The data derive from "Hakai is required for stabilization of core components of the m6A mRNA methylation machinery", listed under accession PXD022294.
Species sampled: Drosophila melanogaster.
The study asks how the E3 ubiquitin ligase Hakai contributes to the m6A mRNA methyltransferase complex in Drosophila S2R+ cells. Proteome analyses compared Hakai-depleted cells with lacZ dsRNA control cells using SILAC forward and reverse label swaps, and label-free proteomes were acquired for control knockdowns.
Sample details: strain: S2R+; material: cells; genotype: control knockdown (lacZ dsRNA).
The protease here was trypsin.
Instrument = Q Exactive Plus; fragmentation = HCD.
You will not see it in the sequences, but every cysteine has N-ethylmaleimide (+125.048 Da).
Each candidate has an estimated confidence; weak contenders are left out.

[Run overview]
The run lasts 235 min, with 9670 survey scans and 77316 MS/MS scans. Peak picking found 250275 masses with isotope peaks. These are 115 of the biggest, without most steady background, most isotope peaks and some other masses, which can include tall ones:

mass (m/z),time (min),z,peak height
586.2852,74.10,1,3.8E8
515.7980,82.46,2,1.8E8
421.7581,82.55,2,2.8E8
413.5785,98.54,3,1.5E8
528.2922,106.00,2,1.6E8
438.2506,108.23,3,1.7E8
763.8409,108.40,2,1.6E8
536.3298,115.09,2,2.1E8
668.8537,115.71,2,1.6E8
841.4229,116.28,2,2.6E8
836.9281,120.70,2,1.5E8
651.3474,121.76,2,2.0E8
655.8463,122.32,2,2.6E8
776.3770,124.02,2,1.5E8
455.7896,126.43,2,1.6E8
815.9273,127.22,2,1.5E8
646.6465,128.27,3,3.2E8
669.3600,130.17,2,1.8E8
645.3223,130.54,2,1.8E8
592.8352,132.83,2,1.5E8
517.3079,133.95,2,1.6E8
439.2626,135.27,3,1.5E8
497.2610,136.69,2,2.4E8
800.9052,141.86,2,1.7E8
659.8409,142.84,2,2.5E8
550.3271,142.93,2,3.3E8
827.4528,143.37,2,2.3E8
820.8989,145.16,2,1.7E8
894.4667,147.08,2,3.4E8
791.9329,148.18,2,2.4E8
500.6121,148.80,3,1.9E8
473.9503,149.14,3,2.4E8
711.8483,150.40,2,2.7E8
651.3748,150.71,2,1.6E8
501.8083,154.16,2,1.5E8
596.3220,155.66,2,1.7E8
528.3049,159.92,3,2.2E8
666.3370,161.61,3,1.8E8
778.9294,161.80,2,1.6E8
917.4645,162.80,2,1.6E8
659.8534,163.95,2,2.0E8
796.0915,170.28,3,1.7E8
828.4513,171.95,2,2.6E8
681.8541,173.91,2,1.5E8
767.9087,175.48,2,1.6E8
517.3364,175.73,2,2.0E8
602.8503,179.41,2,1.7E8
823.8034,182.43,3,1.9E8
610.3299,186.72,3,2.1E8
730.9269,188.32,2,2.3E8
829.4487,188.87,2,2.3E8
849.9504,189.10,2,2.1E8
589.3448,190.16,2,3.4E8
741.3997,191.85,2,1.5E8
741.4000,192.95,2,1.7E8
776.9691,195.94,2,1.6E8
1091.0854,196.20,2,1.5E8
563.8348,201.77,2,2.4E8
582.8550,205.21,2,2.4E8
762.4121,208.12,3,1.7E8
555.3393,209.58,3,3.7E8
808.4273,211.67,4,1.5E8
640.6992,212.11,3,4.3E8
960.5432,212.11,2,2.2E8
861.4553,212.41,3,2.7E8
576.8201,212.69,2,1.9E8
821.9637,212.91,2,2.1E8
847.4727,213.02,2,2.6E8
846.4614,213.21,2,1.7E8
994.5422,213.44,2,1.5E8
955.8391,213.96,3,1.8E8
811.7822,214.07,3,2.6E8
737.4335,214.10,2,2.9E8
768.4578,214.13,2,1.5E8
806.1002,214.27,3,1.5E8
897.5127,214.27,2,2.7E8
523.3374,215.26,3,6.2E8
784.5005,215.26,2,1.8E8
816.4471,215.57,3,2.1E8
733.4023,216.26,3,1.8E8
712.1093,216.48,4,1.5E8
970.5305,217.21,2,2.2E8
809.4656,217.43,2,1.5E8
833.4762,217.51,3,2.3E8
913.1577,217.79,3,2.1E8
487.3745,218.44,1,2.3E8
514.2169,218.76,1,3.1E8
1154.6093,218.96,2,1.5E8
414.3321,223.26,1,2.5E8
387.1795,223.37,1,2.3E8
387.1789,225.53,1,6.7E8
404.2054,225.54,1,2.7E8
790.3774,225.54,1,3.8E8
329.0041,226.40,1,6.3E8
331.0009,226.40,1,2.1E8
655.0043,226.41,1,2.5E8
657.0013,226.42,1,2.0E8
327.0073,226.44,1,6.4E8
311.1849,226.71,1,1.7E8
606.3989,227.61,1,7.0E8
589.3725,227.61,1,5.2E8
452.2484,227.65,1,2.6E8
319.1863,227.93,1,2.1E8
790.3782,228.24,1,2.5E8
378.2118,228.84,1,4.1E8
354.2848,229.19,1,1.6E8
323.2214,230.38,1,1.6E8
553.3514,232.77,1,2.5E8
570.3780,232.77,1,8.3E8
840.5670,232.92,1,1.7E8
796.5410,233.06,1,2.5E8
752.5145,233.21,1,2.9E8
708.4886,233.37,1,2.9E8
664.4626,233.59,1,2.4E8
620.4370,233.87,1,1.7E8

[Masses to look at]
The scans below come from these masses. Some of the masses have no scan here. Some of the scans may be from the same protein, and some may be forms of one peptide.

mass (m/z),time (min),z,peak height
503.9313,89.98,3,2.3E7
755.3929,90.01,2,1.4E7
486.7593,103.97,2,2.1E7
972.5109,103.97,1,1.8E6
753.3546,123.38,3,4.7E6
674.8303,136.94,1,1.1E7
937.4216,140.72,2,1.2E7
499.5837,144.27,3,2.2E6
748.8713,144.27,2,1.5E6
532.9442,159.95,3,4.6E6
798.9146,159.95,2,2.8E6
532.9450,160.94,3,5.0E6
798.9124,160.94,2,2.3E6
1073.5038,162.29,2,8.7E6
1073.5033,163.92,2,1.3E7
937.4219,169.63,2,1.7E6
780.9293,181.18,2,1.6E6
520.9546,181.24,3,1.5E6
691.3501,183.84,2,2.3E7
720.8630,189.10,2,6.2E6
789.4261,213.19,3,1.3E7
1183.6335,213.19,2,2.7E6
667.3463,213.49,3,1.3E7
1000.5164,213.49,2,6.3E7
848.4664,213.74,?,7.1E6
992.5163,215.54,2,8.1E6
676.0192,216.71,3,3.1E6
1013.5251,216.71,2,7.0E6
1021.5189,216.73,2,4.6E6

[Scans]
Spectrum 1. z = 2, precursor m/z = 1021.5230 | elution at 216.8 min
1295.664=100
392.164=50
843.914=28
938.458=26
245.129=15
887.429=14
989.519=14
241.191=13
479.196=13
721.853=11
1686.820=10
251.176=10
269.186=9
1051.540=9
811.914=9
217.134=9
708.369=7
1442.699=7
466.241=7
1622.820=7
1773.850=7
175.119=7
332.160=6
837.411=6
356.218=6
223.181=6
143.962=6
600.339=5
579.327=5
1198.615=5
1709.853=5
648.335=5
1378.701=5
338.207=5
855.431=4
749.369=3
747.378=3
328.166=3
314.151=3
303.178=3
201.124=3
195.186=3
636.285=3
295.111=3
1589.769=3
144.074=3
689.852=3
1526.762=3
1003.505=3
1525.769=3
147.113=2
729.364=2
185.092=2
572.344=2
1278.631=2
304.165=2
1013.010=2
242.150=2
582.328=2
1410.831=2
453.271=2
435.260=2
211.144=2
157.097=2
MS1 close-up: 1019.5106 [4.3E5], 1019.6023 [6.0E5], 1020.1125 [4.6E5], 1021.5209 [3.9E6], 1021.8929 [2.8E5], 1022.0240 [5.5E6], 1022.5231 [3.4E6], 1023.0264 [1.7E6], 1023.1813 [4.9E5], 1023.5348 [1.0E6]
Interpreted peaks: int. SP-CO 157.097 | y1 175.119 | int. SP 185.092 | int. LS 201.124 | int. PF-CO 217.134 | a2 241.191 | int. PF 245.129 | b2-H2O 251.176 | b2 269.186 | int. FM(ox) 295.111 | y2 303.178 | int. SPF-H2O 314.151 | int. SPF 332.160 | b3-H2O 338.207 | b3 356.218 | int. PFM(ox) 392.164 | b4-H2O 435.260 | b4 453.271 | y3 466.241 | int. SPFM(ox) 479.196 | a5 572.344 | y4 579.327 | b5-H2O 582.328 | b5 600.339 | int. PFM(ox)PF 636.285 | y10^2+ 648.335 | y11-CH4SO^2+ 689.852 | y5 708.369 | y11^2+ 721.853 | b6-H2O 729.364 | b6 747.378 | int. PFM(ox)PFI 749.369 | y13-CH4SO^2+ 811.914 | y6 837.411 | y13^2+ 843.914 | y14-CH4SO^2+ 855.431 | y14^2+ 887.429 | y7 938.458 | precursor-CH4SO^2+ 989.519 | precursor-NH3^2+ 1013.010 | y8 1051.540 | y9 1198.615 | y10-NH3 1278.631 | y10 1295.664 | y11-CH4SO 1378.701 | y11 1442.699 | y12-CH4SO 1525.769 | y12-CH4SO isotope 1526.762 | y12 1589.769 | y13-CH4SO 1622.820 | y13 1686.820 | y14-CH4SO 1709.853 | y14 1773.850
Ranking: {"(ac)-LLSPFM(ox)PFITEELYQR": "likely"}
From: Valine--tRNA ligase (ValRS, Q960E6), if the peptide is right

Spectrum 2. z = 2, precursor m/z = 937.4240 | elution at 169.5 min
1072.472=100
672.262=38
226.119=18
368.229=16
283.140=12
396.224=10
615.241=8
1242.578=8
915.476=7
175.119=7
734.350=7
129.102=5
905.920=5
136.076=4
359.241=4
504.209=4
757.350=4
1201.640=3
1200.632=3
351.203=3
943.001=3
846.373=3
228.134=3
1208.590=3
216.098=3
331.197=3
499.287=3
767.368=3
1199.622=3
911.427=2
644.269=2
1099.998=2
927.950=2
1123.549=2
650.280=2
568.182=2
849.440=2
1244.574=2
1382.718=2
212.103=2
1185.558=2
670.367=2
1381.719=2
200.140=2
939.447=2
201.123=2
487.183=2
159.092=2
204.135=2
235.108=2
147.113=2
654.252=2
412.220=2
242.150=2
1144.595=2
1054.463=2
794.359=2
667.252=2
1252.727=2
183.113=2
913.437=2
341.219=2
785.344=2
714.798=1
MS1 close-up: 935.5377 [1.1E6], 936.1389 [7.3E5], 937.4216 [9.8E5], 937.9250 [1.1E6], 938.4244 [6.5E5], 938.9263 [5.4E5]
Interpreted peaks: immonium Y 136.076 | y1 175.119 | a2 216.098 | int. PQ 226.119 | int. PQG 283.140 | y3 359.241 | int. PQGI 396.224 | b4-NH3 487.183 | b4 504.209 | b5-NH3 615.241 | b6-NH3 672.262 | y13^2+ 734.350 | b7-NH3 785.344 | y7 846.373 | y9-H2O 1054.463 | y9 1072.472 | y10 1185.558 | y11 1242.578
Ranking: {"QDYPQGIPECGSDALR": "confident"}
From: Valine--tRNA ligase (ValRS, Q960E6)

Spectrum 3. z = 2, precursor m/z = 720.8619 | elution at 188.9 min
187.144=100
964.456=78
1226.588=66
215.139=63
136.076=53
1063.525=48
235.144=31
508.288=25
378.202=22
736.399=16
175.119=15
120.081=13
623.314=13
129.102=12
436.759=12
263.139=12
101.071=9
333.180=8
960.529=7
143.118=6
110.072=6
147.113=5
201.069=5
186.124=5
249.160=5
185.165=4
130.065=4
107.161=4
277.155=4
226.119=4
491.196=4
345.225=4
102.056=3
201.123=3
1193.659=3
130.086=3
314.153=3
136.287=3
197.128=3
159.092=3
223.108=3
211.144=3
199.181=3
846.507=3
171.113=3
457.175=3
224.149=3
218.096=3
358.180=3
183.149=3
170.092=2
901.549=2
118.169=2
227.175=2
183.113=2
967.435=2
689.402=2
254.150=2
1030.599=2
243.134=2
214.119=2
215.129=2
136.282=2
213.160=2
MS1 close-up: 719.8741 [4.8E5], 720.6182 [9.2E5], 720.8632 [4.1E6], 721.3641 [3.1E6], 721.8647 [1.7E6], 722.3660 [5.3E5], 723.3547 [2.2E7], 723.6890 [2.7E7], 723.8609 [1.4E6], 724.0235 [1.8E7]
Interpreted peaks: immonium Y 136.076 | int. GL-CO 143.118 | int. GL 171.113 | y1 175.119 | a2 187.144 | b2-H2O 197.128 | b2 215.139 | int. YV-CO 235.144 | int. LY-CO 249.160 | int. YV 263.139 | int. LY 277.155 | y3 345.225 | b3 378.202 | int. CLD 457.175 | int. YVC 491.196 | y4 508.288 | y5 623.314 | y6 736.399 | y7 964.456 | y8 1063.525 | y9 1226.588
Ranking: {"TLYVCLDYGLR": "confident"}
From: Valine--tRNA ligase (ValRS, Q960E6)

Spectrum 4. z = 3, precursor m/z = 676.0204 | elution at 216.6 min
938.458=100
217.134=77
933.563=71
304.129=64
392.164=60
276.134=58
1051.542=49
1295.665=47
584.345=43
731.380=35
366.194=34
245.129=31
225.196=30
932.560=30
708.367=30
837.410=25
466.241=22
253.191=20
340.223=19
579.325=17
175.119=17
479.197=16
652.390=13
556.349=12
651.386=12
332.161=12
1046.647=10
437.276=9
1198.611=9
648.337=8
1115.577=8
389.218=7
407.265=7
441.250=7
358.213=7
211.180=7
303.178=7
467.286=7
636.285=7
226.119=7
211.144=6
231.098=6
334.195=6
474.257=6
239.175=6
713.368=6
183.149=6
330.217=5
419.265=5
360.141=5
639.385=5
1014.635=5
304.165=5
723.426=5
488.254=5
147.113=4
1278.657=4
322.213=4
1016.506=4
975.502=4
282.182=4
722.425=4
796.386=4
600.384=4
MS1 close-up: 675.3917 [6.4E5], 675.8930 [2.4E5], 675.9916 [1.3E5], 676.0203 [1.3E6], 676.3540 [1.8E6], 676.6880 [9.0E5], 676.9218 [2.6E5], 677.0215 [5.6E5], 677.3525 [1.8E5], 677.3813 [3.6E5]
Interpreted peaks: y1 175.119 | int. PF-CO 217.134 | a2 225.196 | int. TE 231.098 | int. PF 245.129 | b2 253.191 | y2 303.178 | b3-H2O 322.213 | int. SPF 332.161 | b3 340.223 | int. PFI 358.213 | int. TEE 360.141 | int. PFM(ox) 392.164 | b4-H2O 419.265 | b4 437.276 | y3 466.241 | int. SPFM(ox) 479.197 | a5 556.349 | y4 579.325 | b5 584.345 | int. PFM(ox)PF 636.285 | y10^2+ 648.337 | y5 708.367 | b6-H2O 713.368 | b6 731.380 | y6 837.410 | y7 938.458 | b8 975.502 | y8 1051.542 | y9 1198.611 | y10 1295.665
Ranking: {"(+26)-LLSPFM(ox)PFITEELYQR": "probable"}
From: Valine--tRNA ligase (ValRS, Q960E6)

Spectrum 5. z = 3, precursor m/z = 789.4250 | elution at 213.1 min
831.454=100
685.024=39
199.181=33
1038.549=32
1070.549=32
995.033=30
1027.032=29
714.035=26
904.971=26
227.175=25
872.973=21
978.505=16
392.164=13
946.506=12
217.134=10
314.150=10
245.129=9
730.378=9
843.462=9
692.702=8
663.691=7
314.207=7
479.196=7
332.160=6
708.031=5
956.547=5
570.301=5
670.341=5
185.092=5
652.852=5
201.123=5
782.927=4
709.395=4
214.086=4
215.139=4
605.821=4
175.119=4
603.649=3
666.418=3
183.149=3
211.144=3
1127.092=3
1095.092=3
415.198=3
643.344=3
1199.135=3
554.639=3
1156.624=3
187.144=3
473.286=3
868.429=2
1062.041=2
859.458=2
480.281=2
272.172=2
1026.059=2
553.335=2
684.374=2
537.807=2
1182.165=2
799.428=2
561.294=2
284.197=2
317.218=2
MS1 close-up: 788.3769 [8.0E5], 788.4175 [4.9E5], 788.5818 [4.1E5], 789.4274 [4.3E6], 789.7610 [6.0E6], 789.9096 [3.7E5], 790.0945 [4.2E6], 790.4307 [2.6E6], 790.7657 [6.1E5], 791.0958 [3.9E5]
Interpreted peaks: y1 175.119 | int. LP-CO 183.149 | int. SP 185.092 | int. IT-CO 187.144 | a2 199.181 | int. LS 201.123 | int. LP 211.144 | int. IT 215.139 | int. PF-CO 217.134 | b2 227.175 | int. PF 245.129 | y2 272.172 | int. SPF-H2O 314.150 | b3 314.207 | int. SPF 332.160 | int. PFM(ox) 392.164 | y7^2+ 473.286 | int. SPFM(ox) 479.196 | y8^2+ 537.807 | y10^2+ 652.852 | y16^3+ 685.024 | y11^2+ 709.395 | y17^3+ 714.035 | y12^2+ 782.927 | y13^2+ 831.454 | y14-CH4SO^2+ 872.973 | y14^2+ 904.971 | y15-CH4SO^2+ 946.506 | y15^2+ 978.505 | y16-CH4SO^2+ 995.033 | y16^2+ 1027.032 | y17-CH4SO^2+ 1038.549 | y17-NH3^2+ 1062.041 | y17^2+ 1070.549 | y18-CH4SO^2+ 1095.092 | y18^2+ 1127.092
Ranking: {"LLSPFM(ox)PFITEELYQRLPR": "confident"}
From: Valine--tRNA ligase (ValRS, Q960E6)

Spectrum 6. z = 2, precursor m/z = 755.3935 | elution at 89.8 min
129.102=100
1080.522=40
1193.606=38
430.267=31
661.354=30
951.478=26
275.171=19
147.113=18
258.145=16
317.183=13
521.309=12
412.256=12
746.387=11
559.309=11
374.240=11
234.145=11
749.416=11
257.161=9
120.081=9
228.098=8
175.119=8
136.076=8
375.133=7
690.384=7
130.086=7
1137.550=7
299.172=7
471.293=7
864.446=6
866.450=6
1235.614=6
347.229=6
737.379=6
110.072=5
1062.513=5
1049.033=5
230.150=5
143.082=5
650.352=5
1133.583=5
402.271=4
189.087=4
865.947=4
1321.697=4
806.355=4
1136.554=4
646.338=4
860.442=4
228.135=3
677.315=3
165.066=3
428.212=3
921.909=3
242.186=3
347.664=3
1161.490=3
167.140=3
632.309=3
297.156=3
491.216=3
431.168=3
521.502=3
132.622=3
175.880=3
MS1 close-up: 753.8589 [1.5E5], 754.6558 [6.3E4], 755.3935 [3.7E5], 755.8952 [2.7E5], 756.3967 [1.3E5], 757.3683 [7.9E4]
Interpreted peaks: immonium F 120.081 | y1-H2O 129.102 | y1-NH3 130.086 | y1 147.113 | b2 189.087 | int. VQ 228.135 | int. TK 230.150 | int. KI 242.186 | y2-H2O 257.161 | y2-NH3 258.145 | y2 275.171 | b3-H2O 299.172 | b3 317.183 | y3 374.240 | a4 402.271 | b4-H2O 412.256 | b4 430.267 | int. DVEF 491.216 | y4 521.309 | b5 559.309 | b6 646.338 | y5 650.352 | y11^2+ 661.354 | precursor-H2O^2+ 746.387 | y6 749.416 | b8 860.442 | y7 864.446 | y8 951.478 | y9-H2O 1062.513 | y9 1080.522 | b10 1136.554 | y10 1193.606 | b11 1235.614 | y11 1321.697
Ranking: {"STKIESDVEFVQK": "confident"}
From: Valine--tRNA ligase (ValRS, Q960E6)

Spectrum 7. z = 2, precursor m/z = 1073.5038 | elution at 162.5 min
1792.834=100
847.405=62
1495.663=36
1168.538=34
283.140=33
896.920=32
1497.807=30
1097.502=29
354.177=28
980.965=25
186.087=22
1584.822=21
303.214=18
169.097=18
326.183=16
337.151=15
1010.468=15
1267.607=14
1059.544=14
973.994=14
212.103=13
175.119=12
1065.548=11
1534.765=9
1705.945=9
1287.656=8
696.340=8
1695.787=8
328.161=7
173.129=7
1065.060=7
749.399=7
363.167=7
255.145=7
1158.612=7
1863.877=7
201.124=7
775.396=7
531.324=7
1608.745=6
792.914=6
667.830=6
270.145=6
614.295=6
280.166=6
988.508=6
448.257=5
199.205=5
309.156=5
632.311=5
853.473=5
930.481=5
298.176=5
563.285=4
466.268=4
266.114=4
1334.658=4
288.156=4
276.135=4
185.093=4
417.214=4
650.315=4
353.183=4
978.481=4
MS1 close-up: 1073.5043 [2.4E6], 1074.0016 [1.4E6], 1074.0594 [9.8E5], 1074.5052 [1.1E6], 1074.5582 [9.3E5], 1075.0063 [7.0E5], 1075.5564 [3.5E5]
Interpreted peaks: int. PA 169.097 | y1 175.119 | int. PS 185.093 | b2 186.087 | int. NP 212.103 | a3 255.145 | b3-NH3 266.114 | int. PSI-H2O 280.166 | b3 283.140 | int. PSI 298.176 | a4 326.183 | b4-NH3 337.151 | int. PAPS 353.183 | b4 354.177 | int. PAPSI 466.268 | int. PSICVA 696.340 | y7 847.405 | y15^2+ 896.920 | b9 978.481 | y17^2+ 980.965 | y8 1010.468 | y9 1097.502 | y10 1168.538 | y11 1267.607 | y12 1495.663 | y13 1608.745 | y14 1695.787 | y15 1792.834 | y16 1863.877
Ranking: {"ANPAPSICVASYPSNTSWR": "confident"}
From: Valine--tRNA ligase (ValRS, Q960E6)
Looks chimeric with: TVSFQSPIEVANVEDIDKR (2+), giving b2 201.124 | b3 288.156 | y2 303.214 | y4 531.324 | b5 563.285 | b6 650.315 | y6 775.396 | y8 988.508 | y9 1059.544 | y10 1158.612 | y11 1287.656 | y14 1584.822

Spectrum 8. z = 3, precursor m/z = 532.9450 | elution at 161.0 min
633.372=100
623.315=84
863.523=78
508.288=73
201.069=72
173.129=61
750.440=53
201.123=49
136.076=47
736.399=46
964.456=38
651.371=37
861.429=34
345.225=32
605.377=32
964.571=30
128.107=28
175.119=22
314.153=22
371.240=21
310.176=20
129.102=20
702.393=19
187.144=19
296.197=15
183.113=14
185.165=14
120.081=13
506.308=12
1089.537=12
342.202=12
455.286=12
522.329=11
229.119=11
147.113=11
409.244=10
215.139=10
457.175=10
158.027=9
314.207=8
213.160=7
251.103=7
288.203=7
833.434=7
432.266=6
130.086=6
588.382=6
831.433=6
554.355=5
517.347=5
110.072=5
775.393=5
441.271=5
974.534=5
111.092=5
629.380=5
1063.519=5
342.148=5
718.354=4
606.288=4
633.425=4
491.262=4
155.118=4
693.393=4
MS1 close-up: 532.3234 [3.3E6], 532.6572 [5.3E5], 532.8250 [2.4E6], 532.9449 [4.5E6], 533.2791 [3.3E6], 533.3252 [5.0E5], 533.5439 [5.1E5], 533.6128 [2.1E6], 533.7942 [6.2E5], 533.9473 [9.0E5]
Relative to scan 3, this peptide measures about 156.10 Da heavier. Recurring here: scan 3's y1, y3, y4, y5, y6, y7 and y8. Shifted by that mass: scan 3's b2 to 371.240 (b3 here).
Interpreted peaks: immonium Y 136.076 | y1 175.119 | y2 288.203 | y3 345.225 | b3 371.240 | int. CLD 457.175 | y4-NH3 491.262 | y4 508.288 | a5 605.377 | y5-NH3 606.288 | y5 623.315 | b5 633.372 | y6 736.399 | a6 833.434 | b6 861.429 | y7 964.456 | y8 1063.519 | b8 1089.537
Ranking: {"RTLYVCLDYGLR": "confident"}
From: Valine--tRNA ligase (ValRS, Q960E6)

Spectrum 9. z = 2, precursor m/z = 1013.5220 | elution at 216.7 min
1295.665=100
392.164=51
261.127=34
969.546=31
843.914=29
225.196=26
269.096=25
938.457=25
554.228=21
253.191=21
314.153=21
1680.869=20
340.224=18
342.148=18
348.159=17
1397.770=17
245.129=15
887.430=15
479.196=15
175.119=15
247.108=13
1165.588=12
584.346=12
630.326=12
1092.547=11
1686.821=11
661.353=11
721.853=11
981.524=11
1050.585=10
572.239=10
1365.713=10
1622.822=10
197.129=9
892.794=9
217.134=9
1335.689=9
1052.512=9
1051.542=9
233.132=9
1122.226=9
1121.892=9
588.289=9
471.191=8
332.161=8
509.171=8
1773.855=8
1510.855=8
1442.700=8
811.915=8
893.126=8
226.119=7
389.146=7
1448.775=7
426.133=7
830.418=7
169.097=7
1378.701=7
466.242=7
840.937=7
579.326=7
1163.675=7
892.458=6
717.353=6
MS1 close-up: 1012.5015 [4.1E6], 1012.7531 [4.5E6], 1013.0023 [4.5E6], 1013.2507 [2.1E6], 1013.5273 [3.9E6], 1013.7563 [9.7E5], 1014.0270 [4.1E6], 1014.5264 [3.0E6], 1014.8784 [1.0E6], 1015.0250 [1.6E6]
Same neutral mass as scan 4, in a different charge state and at about the same time. The peaks in common include that scan's b3, b5, y1, y3, y4, y7, y8 and y10.
Interpreted peaks: y1 175.119 | a2 225.196 | b2 253.191 | int. SPF 332.161 | b3 340.224 | int. PFM(ox) 392.164 | y3 466.242 | int. SPFM(ox) 479.196 | y4 579.326 | b5 584.346 | y11^2+ 721.853 | y13-CH4SO^2+ 811.915 | y13^2+ 843.914 | y14^2+ 887.430 | y7 938.457 | precursor-CH4SO^2+ 981.524 | y8 1051.542 | y10 1295.665 | y11-CH4SO 1378.701 | y11 1442.700 | y13-CH4SO 1622.822 | y13 1686.821 | y14 1773.855
Ranking: {"(+26)-LLSPFM(ox)PFITEELYQR": "likely"}
From: Valine--tRNA ligase (ValRS, Q960E6), if the peptide is right

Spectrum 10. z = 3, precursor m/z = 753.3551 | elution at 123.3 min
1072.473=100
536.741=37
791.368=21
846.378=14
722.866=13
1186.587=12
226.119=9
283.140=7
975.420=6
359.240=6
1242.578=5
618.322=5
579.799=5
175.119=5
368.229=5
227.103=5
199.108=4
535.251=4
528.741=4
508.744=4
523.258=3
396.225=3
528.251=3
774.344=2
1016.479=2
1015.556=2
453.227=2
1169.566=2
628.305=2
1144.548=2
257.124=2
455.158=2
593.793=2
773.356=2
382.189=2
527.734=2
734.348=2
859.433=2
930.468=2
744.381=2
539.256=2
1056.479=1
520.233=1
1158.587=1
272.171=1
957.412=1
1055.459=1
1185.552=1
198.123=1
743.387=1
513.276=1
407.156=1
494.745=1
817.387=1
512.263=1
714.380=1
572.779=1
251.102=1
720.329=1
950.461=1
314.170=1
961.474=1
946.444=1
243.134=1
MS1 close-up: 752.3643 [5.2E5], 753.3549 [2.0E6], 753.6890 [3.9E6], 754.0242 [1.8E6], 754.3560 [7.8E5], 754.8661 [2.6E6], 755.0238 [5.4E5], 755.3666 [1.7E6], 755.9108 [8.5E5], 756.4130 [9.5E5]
Compared with scan 2, the neutral mass is about 384.21 Da heavier. The peaks in common include that scan's y1, y3, y7, y9, y10, y11 and y13^2+.
Interpreted peaks: y1 175.119 | int. PQ-CO 198.123 | int. PE-CO 199.108 | int. PQ 226.119 | int. PE 227.103 | b3 257.124 | int. PQG 283.140 | y3 359.240 | int. PQGI 396.225 | int. QDY 407.156 | int. PEC 455.158 | b9^2+ 508.744 | b5 513.276 | y9-H2O^2+ 527.734 | b10-H2O^2+ 528.251 | b10-NH3^2+ 528.741 | int. KQDY 535.251 | y9^2+ 536.741 | b11^2+ 593.793 | y6 618.322 | b6 628.305 | y13^2+ 734.348 | b7-H2O 773.356 | b7-NH3 774.344 | b7 791.368 | y7 846.378 | y8-H2O 957.412 | y8 975.420 | b9 1016.479 | b10-NH3 1056.479 | y9 1072.473 | a11 1158.587 | b11-NH3 1169.566 | y10 1185.552 | b11 1186.587 | y11 1242.578
Ranking: {"AGQKQDYPQGIPECGSDALR": "confident"}
From: Valine--tRNA ligase (ValRS, Q960E6)

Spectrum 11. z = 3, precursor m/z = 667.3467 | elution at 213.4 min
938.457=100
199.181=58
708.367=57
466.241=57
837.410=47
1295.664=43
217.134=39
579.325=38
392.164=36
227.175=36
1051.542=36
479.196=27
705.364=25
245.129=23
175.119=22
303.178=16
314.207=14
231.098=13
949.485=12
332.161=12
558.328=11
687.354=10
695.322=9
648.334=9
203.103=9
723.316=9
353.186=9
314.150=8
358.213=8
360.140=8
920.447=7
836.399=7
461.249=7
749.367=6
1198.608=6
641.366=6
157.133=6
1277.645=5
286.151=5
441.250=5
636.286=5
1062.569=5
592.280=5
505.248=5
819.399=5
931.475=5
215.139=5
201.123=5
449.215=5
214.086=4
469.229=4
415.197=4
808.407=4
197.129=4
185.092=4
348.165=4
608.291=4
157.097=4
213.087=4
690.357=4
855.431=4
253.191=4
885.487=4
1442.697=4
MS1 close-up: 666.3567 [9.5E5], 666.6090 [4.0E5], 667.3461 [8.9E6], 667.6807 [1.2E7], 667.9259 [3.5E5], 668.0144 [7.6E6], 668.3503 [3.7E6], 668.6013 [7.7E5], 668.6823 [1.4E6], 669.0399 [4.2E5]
Compared with scan 4, the neutral mass is about 26.02 Da lighter. Shared peaks include scan 4's y4, y5, y6, y7, y8, y9, y10 and y10^2+. Moved by the same mass: that scan's b2 to 227.175, b3 to 314.207, b5 to 558.328, b6 to 705.364, b8 to 949.485.
Interpreted peaks: int. SP-CO 157.097 | y1 175.119 | int. SP 185.092 | int. IT-H2O 197.129 | a2 199.181 | int. LS 201.123 | int. TE-CO 203.103 | int. TE-H2O 213.087 | int. IT 215.139 | int. PF-CO 217.134 | b2 227.175 | int. TE 231.098 | int. PF 245.129 | y2-NH3 286.151 | y2 303.178 | int. SPF-H2O 314.150 | b3 314.207 | int. SPF 332.161 | int. PFI 358.213 | int. TEE 360.140 | int. PFM(ox) 392.164 | y3-NH3 449.215 | y3 466.241 | int. SPFM(ox) 479.196 | int. M(ox)PFI 505.248 | b5 558.328 | y4 579.325 | int. PFM(ox)PF 636.286 | b6-CH4SO 641.366 | y10^2+ 648.334 | b6-H2O 687.354 | y5-H2O 690.357 | b6 705.364 | y5 708.367 | int. PFM(ox)PFI 749.367 | y6-H2O 819.399 | y6 837.410 | b8-CH4SO 885.487 | y7-H2O 920.447 | b8-H2O 931.475 | y7 938.457 | b8 949.485 | y8 1051.542 | b9 1062.569 | y9 1198.608 | y10-H2O 1277.645 | y10 1295.664 | y11 1442.697
Ranking: {"LLSPFM(ox)PFITEELYQR": "confident"}
From: Valine--tRNA ligase (ValRS, Q960E6)

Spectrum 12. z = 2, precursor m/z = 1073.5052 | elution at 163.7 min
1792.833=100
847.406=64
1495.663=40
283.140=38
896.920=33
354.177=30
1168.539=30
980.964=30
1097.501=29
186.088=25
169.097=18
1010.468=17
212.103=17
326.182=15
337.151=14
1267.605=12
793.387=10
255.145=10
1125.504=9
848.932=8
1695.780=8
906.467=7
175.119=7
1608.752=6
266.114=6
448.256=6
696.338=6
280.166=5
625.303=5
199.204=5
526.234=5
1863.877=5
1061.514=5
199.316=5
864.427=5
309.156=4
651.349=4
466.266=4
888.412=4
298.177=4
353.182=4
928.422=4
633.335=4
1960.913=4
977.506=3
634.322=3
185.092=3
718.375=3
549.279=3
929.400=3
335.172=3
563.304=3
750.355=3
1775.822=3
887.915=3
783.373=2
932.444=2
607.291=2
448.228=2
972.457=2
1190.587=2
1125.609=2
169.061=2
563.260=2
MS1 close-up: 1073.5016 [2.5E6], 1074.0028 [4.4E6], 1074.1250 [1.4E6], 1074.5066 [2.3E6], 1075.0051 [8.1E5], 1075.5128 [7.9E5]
Same precursor as scan 7. Shared peaks include that scan's y11, y12, y13, y14, y15, y15^2+, y16 and y17^2+.
Interpreted peaks: b2-NH3 169.061 | int. PA 169.097 | y1 175.119 | int. PS 185.092 | b2 186.088 | int. NP 212.103 | a3 255.145 | b3-NH3 266.114 | int. PSI-H2O 280.166 | b3 283.140 | int. PSI 298.177 | a4 326.182 | b4-NH3 337.151 | int. PAPS 353.182 | b4 354.177 | y3 448.228 | int. PAPSI 466.266 | int. PSIC 526.234 | y4 549.279 | y11-H2O^2+ 625.303 | b7-H2O 633.335 | b7-NH3 634.322 | b7 651.349 | int. PSICVA 696.338 | y6 750.355 | y7 847.406 | y15-H2O^2+ 887.915 | y15-NH3^2+ 888.412 | y15^2+ 896.920 | y16^2+ 932.444 | y17-NH3^2+ 972.457 | y17^2+ 980.964 | y8 1010.468 | y9 1097.501 | y10 1168.539 | y11 1267.605 | y12 1495.663 | y13 1608.752 | y14 1695.780 | y15-NH3 1775.822 | y15 1792.833 | y16 1863.877 | y17 1960.913
Ranking: {"ANPAPSICVASYPSNTSWR": "confident"}
From: Valine--tRNA ligase (ValRS, Q960E6)

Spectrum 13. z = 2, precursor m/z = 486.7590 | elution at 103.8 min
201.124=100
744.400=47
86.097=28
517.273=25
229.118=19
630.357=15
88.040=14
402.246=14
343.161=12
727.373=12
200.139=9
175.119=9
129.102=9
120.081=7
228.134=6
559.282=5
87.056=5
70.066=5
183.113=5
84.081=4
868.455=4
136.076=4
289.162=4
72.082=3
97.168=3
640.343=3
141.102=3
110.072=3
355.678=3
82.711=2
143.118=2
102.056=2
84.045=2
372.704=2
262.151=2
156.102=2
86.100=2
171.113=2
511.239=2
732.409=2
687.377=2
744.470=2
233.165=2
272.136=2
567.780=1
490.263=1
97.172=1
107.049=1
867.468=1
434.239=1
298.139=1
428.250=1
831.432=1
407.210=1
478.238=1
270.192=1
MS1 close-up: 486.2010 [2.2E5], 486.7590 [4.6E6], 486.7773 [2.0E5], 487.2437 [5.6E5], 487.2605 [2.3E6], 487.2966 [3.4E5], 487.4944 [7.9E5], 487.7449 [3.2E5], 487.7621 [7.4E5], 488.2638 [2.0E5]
Interpreted peaks: immonium L/I 86.097 | immonium N 87.056 | a1 88.040 | y1 175.119 | int. IN-CO 200.139 | a2 201.124 | int. IN 228.134 | b2 229.118 | y2-NH3 272.136 | y2 289.162 | b3 343.161 | y6^2+ 372.704 | y3 402.246 | y4 517.273 | y5 630.357 | y6-NH3 727.373 | y6 744.400
Ranking: {"DINLDINR": "confident"}
From: Valine--tRNA ligase (ValRS, Q960E6)

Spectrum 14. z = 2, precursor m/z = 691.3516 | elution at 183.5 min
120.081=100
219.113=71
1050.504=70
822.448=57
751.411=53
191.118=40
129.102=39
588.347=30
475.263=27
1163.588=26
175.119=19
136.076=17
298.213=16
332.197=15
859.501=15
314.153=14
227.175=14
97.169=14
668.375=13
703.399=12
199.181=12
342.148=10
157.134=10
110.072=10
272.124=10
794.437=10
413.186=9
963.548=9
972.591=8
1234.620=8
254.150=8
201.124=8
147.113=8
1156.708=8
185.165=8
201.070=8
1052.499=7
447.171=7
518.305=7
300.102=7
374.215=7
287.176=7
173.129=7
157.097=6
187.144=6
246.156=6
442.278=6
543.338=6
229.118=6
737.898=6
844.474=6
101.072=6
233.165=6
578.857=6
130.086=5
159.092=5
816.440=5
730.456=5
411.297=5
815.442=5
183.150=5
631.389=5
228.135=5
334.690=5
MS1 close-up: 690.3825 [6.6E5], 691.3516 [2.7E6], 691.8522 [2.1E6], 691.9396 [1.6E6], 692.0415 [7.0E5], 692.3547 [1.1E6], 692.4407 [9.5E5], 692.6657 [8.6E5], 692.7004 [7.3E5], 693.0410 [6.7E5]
Interpreted peaks: immonium Q 101.072 | immonium F 120.081 | immonium Y 136.076 | y1 175.119 | a2 191.118 | b2 219.113 | y2 246.156 | int. CA 300.102 | int. LC-CO 314.153 | b3 332.197 | int. LC 342.148 | y3 374.215 | int. ALC 413.186 | y4 475.263 | y5 588.347 | y6 751.411 | y7 822.448 | y8 1050.504 | y9 1163.588 | y10 1234.620
Ranking: {"FALCAYITQAR": "confident"}
From: Valine--tRNA ligase (ValRS, Q960E6)
Looks chimeric with: LIALIEVLSQKR (2+), giving b2 227.175 | b3 298.213 | b4 411.297 | y4 518.305 | y5 631.389 | y6 730.456 | y7 859.501 | y10 1156.708

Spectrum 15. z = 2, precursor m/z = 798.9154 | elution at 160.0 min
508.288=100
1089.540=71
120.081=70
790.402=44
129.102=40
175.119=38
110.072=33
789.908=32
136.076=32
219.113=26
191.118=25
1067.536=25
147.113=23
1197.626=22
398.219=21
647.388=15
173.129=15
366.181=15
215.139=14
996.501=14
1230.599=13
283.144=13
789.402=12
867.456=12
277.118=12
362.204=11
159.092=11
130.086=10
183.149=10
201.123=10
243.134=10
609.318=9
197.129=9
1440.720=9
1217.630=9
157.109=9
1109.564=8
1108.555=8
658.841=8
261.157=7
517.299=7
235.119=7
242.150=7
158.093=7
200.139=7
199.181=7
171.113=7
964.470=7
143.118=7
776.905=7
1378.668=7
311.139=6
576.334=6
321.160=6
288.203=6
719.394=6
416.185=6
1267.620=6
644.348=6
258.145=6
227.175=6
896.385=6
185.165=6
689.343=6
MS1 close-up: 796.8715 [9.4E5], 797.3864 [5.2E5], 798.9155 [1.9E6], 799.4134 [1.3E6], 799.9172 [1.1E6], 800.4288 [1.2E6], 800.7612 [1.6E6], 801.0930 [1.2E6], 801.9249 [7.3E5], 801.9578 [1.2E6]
Same neutral mass as scan 8, at another charge. Recurring here: scan 8's b8, y1, y2 and y4.
Interpreted peaks: immonium Y 136.076 | y1-H2O 157.109 | y1-NH3 158.093 | y1 175.119 | y2 288.203 | y4 508.288 | precursor-H2O^2+ 789.908 | precursor-NH3^2+ 790.402 | b8 1089.540 | y11 1440.720
Ranking: {"RTLYVCLDYGLR": "probable"}
From: Valine--tRNA ligase (ValRS, Q960E6)

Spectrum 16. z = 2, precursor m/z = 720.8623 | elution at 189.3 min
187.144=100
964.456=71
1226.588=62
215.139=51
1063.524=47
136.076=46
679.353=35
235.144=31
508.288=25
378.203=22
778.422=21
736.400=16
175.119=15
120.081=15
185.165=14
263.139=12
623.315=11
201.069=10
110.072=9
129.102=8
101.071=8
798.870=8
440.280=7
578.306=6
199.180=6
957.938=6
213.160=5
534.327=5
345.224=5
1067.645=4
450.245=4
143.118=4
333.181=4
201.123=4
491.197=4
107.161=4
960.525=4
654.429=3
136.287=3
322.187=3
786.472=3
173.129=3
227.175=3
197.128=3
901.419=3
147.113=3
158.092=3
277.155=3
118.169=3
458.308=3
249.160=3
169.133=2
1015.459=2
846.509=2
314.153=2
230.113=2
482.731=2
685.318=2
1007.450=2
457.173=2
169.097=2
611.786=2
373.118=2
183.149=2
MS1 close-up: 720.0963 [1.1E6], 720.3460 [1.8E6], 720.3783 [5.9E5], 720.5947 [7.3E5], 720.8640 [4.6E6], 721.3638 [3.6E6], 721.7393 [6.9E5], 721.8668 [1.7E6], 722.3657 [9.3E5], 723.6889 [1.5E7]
Same precursor as scan 3 and at about the same time. The peaks in common include scan 3's y1, y3, y4, y5, y6, y7, y8 and y9.
Interpreted peaks: immonium Y 136.076 | y1-NH3 158.092 | y1 175.119 | a2 187.144 | b2-H2O 197.128 | b2 215.139 | int. YV-CO 235.144 | int. LY-CO 249.160 | int. YV 263.139 | int. LY 277.155 | y3 345.224 | b3 378.203 | int. CLD 457.173 | y7^2+ 482.731 | int. YVC 491.197 | y4 508.288 | y5 623.315 | y6 736.400 | y7 964.456 | y8 1063.524 | y9 1226.588
Ranking: {"TLYVCLDYGLR": "confident"}
From: Valine--tRNA ligase (ValRS, Q960E6)

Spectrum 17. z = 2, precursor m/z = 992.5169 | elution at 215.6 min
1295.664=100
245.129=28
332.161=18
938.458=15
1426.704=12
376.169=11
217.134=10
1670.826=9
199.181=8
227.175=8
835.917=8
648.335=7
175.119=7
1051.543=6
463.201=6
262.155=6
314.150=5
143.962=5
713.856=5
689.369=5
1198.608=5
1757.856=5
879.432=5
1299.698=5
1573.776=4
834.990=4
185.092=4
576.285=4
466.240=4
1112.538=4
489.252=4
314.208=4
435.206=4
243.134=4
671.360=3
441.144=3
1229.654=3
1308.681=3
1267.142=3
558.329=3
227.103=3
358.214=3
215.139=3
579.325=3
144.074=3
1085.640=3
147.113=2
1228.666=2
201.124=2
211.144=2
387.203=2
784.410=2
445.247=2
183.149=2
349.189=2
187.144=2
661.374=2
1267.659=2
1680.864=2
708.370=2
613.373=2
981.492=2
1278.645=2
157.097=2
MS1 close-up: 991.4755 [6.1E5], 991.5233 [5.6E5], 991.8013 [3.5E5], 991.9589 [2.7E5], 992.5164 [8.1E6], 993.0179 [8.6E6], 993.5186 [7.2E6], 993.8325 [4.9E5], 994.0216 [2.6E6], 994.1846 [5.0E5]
Relative to scan 11, the neutral mass is about 16.00 Da lighter. Recurring here: that scan's y3, y4, y5, y7, y8, y9, y10 and y10^2+. Shifted by that mass: that scan's b6 to 689.369, y11 to 1426.704.
Interpreted peaks: int. SP-CO 157.097 | y1 175.119 | int. SP 185.092 | int. IT-CO 187.144 | a2 199.181 | int. LS 201.124 | int. IT 215.139 | int. PF-CO 217.134 | b2 227.175 | int. EL 243.134 | int. PF 245.129 | int. SPF-H2O 314.150 | b3 314.208 | int. SPF 332.161 | int. PFI 358.214 | int. PFM 376.169 | int. LSPF 445.247 | int. SPFM 463.201 | y3 466.240 | int. MPFI 489.252 | b5 558.329 | y4 579.325 | y10^2+ 648.335 | a6 661.374 | b6-H2O 671.360 | b6 689.369 | y5 708.370 | y11^2+ 713.856 | y13^2+ 835.917 | y14^2+ 879.432 | y7 938.458 | y8 1051.543 | y9 1198.608 | y10-NH3 1278.645 | y10 1295.664 | y11 1426.704 | y12 1573.776 | y13 1670.826 | y14 1757.856
Ranking: {"LLSPFMPFITEELYQR": "confident"}
From: Valine--tRNA ligase (ValRS, Q960E6)

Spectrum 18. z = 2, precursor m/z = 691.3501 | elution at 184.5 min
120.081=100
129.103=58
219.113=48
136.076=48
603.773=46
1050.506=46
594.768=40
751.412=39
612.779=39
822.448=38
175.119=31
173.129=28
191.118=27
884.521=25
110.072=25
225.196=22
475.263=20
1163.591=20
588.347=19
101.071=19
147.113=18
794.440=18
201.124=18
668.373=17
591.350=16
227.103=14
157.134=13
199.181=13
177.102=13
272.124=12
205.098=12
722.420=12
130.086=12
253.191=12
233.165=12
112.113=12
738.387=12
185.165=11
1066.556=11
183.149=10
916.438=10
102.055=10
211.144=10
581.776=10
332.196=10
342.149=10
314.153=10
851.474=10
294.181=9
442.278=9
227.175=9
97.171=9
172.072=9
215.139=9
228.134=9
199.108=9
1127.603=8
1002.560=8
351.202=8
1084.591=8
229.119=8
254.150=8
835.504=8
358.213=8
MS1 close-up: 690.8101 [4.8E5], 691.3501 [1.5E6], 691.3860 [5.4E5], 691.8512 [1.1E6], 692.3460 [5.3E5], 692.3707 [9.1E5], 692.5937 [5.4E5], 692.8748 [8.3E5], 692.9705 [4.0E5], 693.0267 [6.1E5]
The same precursor as scan 14. Recurring here: that scan's b3, y1, y4, y5, y6, y7, y8 and y9.
Interpreted peaks: immonium Q 101.071 | immonium F 120.081 | immonium Y 136.076 | y1 175.119 | a2 191.118 | b2 219.113 | b3 332.196 | y4 475.263 | y5 588.347 | y6 751.412 | y7 822.448 | y8 1050.506 | y9 1163.591
Ranking: {"FALCAYITQAR": "confident"}
From: Valine--tRNA ligase (ValRS, Q960E6)

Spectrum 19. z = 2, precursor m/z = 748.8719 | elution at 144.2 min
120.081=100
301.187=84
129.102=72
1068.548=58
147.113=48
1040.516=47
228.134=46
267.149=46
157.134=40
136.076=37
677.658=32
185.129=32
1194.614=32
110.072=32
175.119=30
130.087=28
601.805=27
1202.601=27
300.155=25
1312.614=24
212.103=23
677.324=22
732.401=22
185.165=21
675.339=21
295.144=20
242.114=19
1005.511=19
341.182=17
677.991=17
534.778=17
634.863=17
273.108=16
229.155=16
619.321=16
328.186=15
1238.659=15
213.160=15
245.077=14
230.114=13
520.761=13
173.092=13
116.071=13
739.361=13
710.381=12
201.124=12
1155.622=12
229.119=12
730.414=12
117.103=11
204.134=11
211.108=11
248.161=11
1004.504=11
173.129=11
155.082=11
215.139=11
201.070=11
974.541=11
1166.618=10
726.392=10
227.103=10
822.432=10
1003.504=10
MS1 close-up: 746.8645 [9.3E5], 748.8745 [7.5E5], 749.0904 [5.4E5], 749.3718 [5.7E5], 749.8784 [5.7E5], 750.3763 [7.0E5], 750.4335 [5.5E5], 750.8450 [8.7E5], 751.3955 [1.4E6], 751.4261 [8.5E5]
Interpreted peaks: immonium F 120.081 | y1-H2O 129.102 | y1-NH3 130.087 | y1 147.113 | y2 248.161 | a2 267.149 | b2 295.144 | y3-H2O 301.187 | y9^2+ 601.805 | y5 619.321 | y10^2+ 675.339 | y6 732.401 | y8 974.541 | y9 1202.601
Ranking: {"FFCNKLWNATK": "confident"}
From: Valine--tRNA ligase (ValRS, Q960E6)

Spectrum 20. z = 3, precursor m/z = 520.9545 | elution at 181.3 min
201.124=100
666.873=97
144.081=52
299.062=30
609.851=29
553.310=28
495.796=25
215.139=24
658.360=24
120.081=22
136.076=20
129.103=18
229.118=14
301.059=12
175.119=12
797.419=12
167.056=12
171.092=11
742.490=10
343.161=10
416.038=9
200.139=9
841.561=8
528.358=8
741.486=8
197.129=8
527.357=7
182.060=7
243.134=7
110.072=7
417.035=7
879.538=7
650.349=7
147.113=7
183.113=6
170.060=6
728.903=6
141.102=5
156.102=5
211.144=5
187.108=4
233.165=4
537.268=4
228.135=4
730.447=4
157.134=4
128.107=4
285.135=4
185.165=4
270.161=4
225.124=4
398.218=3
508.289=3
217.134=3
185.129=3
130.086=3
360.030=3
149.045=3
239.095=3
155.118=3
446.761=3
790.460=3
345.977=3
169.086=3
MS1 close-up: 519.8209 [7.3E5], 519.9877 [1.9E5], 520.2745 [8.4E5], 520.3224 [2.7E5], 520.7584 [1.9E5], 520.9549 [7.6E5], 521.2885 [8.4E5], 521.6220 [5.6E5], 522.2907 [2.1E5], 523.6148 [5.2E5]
Relative to scan 13, this peptide measures about 588.34 Da heavier. Recurring here: scan 13's b2, b3 and y1. Moved by the same mass, divided by the ion's charge: scan 13's y6^2+ to 666.873 (y11^2+ here).
Interpreted peaks: immonium Y 136.076 | y1 175.119 | int. IN-CO 200.139 | a2 201.124 | int. IN 228.135 | b2 229.118 | b3 343.161 | y8^2+ 495.796 | y4 508.289 | y9^2+ 553.310 | y10^2+ 609.851 | y11-NH3^2+ 658.360 | y11^2+ 666.873
Ranking: {"DINLDINRVLGYR": "confident"}
From: Valine--tRNA ligase (ValRS, Q960E6)

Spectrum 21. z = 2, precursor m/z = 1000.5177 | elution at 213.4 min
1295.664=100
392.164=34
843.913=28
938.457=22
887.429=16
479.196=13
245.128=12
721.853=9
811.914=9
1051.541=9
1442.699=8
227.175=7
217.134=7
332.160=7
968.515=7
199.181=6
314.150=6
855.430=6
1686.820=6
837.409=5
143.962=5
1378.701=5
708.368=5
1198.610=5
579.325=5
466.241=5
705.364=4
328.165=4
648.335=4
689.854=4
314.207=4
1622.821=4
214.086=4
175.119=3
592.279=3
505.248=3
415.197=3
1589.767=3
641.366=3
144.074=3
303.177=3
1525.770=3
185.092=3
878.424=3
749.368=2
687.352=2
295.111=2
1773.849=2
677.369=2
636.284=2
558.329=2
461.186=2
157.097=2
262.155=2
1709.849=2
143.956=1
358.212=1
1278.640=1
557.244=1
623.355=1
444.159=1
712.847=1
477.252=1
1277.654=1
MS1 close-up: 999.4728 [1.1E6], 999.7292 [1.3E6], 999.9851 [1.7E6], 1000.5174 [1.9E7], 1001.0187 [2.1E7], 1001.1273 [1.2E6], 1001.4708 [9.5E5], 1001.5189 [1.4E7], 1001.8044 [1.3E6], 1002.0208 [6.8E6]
Same neutral mass as scan 11, at another charge and at about the same time. The peaks in common include scan 11's y5, y6, y7, y8, y9, y10, y10^2+ and y11.
Interpreted peaks: int. SP-CO 157.097 | y1 175.119 | int. SP 185.092 | a2 199.181 | int. PF-CO 217.134 | b2 227.175 | int. PF 245.128 | int. FM(ox) 295.111 | y2 303.177 | int. SPF-H2O 314.150 | b3 314.207 | int. SPF 332.160 | int. PFI 358.212 | int. PFM(ox) 392.164 | y3 466.241 | int. SPFM(ox) 479.196 | int. M(ox)PFI 505.248 | b5 558.329 | y4 579.325 | int. PFM(ox)PF 636.284 | b6-CH4SO 641.366 | y10^2+ 648.335 | a6 677.369 | b6-H2O 687.352 | y11-CH4SO^2+ 689.854 | b6 705.364 | y5 708.368 | y11-H2O^2+ 712.847 | y11^2+ 721.853 | int. PFM(ox)PFI 749.368 | y13-CH4SO^2+ 811.914 | y6 837.409 | y13^2+ 843.913 | y14-CH4SO^2+ 855.430 | y14-H2O^2+ 878.424 | y14^2+ 887.429 | y7 938.457 | precursor-CH4SO^2+ 968.515 | y8 1051.541 | y9 1198.610 | y10-H2O 1277.654 | y10-NH3 1278.640 | y10 1295.664 | y11-CH4SO 1378.701 | y11 1442.699 | y12-CH4SO 1525.770 | y12 1589.767 | y13-CH4SO 1622.821 | y13 1686.820 | y14-CH4SO 1709.849 | y14 1773.849
Ranking: {"LLSPFM(ox)PFITEELYQR": "confident"}
From: Valine--tRNA ligase (ValRS, Q960E6)

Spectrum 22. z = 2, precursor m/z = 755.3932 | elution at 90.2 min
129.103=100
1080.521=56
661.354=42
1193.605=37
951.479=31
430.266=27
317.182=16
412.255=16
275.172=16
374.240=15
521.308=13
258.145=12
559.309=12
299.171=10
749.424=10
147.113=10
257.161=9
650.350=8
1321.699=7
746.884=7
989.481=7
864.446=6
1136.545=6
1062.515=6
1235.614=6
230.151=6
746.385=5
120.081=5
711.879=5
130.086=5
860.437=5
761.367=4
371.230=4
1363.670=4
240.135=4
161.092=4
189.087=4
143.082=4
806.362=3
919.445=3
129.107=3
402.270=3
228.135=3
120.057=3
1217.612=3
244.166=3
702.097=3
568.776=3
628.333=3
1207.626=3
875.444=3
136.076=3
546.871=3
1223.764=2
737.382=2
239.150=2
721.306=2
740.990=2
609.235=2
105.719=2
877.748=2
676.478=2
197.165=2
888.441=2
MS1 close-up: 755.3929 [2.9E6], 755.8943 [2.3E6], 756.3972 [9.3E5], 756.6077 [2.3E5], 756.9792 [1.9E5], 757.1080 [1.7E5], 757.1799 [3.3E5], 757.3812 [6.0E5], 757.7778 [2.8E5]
Same precursor as scan 6 and at about the same time. Shared peaks include scan 6's y5, y6, y7, y8, y9, y10, y11 and y11^2+.
Interpreted peaks: immonium F 120.081 | y1-H2O 129.103 | y1-NH3 130.086 | y1 147.113 | a2 161.092 | b2 189.087 | int. VQ 228.135 | int. TK 230.151 | y2-H2O 257.161 | y2-NH3 258.145 | y2 275.172 | b3-H2O 299.171 | b3 317.182 | int. KIE 371.230 | y3 374.240 | a4 402.270 | b4-H2O 412.255 | b4 430.266 | y4 521.308 | b5 559.309 | b10^2+ 568.776 | b6-H2O 628.333 | y5 650.350 | y11^2+ 661.354 | y12^2+ 711.879 | precursor-H2O^2+ 746.385 | precursor-NH3^2+ 746.884 | y6 749.424 | b7 761.367 | b8 860.437 | y7 864.446 | y8 951.479 | b9 989.481 | y9-H2O 1062.515 | y9 1080.521 | b10 1136.545 | y10 1193.605 | a11 1207.626 | b11-H2O 1217.612 | b11 1235.614 | y11 1321.699 | b12 1363.670
Ranking: {"STKIESDVEFVQK": "confident"}
From: Valine--tRNA ligase (ValRS, Q960E6)

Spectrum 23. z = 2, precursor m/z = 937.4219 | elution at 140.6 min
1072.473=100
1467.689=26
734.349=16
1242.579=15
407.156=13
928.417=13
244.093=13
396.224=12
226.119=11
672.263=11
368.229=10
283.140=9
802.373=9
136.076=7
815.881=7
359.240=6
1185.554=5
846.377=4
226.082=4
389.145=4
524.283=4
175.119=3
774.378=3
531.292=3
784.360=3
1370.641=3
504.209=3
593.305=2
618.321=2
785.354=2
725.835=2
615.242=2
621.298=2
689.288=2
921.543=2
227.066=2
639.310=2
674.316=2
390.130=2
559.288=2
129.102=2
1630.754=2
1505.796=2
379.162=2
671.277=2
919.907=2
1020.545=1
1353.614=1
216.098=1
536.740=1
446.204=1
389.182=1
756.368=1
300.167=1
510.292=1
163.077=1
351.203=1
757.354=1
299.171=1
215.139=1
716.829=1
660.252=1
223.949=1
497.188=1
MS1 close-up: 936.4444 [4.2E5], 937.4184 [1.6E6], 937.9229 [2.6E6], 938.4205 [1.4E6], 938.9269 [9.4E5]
The same precursor as scan 2, but 29 min earlier. Shared peaks include scan 2's b4, y1, y3, y7, y9, y10, y11 and y13^2+.
Interpreted peaks: immonium Y 136.076 | y1 175.119 | a2 216.098 | b2-H2O 226.082 | int. PQ 226.119 | b2-NH3 227.066 | b2 244.093 | int. PQG 283.140 | int. QGI 299.171 | y3 359.240 | a3 379.162 | b3-H2O 389.145 | int. YPQ 389.182 | b3-NH3 390.130 | int. PQGI 396.224 | b3 407.156 | int. YPQG 446.204 | b4 504.209 | y9^2+ 536.740 | b5-NH3 615.242 | y6 618.321 | b6-H2O 671.277 | b6-NH3 672.263 | b6 689.288 | y13-NH3^2+ 725.835 | y13^2+ 734.349 | a7 774.378 | b7-H2O 784.360 | b7-NH3 785.354 | b7 802.373 | y14^2+ 815.881 | y7 846.377 | precursor-H2O^2+ 928.417 | y9 1072.473 | y10 1185.554 | y11 1242.579 | y12-NH3 1353.614 | y12 1370.641 | y13 1467.689 | y14 1630.754
Ranking: {"QDYPQGIPECGSDALR": "confident"}
From: Valine--tRNA ligase (ValRS, Q960E6)

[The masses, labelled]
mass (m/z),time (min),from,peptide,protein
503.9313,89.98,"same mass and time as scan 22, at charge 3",STKIESDVEFVQK,ValRS
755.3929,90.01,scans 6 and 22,STKIESDVEFVQK,ValRS
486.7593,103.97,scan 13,DINLDINR,ValRS
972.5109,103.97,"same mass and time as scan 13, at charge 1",DINLDINR,ValRS
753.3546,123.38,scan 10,AGQKQDYPQGIPECGSDALR,ValRS
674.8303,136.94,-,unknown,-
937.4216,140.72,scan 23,QDYPQGIPECGSDALR,ValRS
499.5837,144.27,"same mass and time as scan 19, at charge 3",FFCNKLWNATK,ValRS
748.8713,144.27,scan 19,FFCNKLWNATK,ValRS
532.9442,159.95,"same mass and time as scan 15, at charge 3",RTLYVCLDYGLR,ValRS
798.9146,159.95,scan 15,RTLYVCLDYGLR,ValRS
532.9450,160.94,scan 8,RTLYVCLDYGLR,ValRS
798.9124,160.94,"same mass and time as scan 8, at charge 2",RTLYVCLDYGLR,ValRS
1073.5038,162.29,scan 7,ANPAPSICVASYPSNTSWR,ValRS
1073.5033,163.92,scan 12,ANPAPSICVASYPSNTSWR,ValRS
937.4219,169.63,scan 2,QDYPQGIPECGSDALR,ValRS
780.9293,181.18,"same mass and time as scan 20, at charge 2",DINLDINRVLGYR,ValRS
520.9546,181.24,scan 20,DINLDINRVLGYR,ValRS
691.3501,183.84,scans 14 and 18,FALCAYITQAR,ValRS
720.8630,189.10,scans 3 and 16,TLYVCLDYGLR,ValRS
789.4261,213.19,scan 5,LLSPFM(ox)PFITEELYQRLPR,ValRS
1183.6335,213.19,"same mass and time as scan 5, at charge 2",LLSPFM(ox)PFITEELYQRLPR,ValRS
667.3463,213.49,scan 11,LLSPFM(ox)PFITEELYQR,ValRS
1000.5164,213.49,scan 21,LLSPFM(ox)PFITEELYQR,ValRS
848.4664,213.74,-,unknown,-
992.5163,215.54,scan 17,LLSPFMPFITEELYQR,ValRS
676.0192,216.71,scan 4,(+26)-LLSPFM(ox)PFITEELYQR,ValRS
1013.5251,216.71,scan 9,(+26)-LLSPFM(ox)PFITEELYQR (uncertain),"ValRS, if the peptide is right"
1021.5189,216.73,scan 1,(ac)-LLSPFM(ox)PFITEELYQR (uncertain),"ValRS, if the peptide is right"

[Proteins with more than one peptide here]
- Scans 2, 3, 4, 5, 6, 7, 8, 10, 11, 12, 13, 14, 15, 16, 17, 18, 19, 20, 21, 22 and 23: 12 peptides of Valine--tRNA ligase (ValRS, Q960E6). These scans cover residues 696-750 and 839-901 of its 1049 residues. Scans 1 and 9 may belong here too.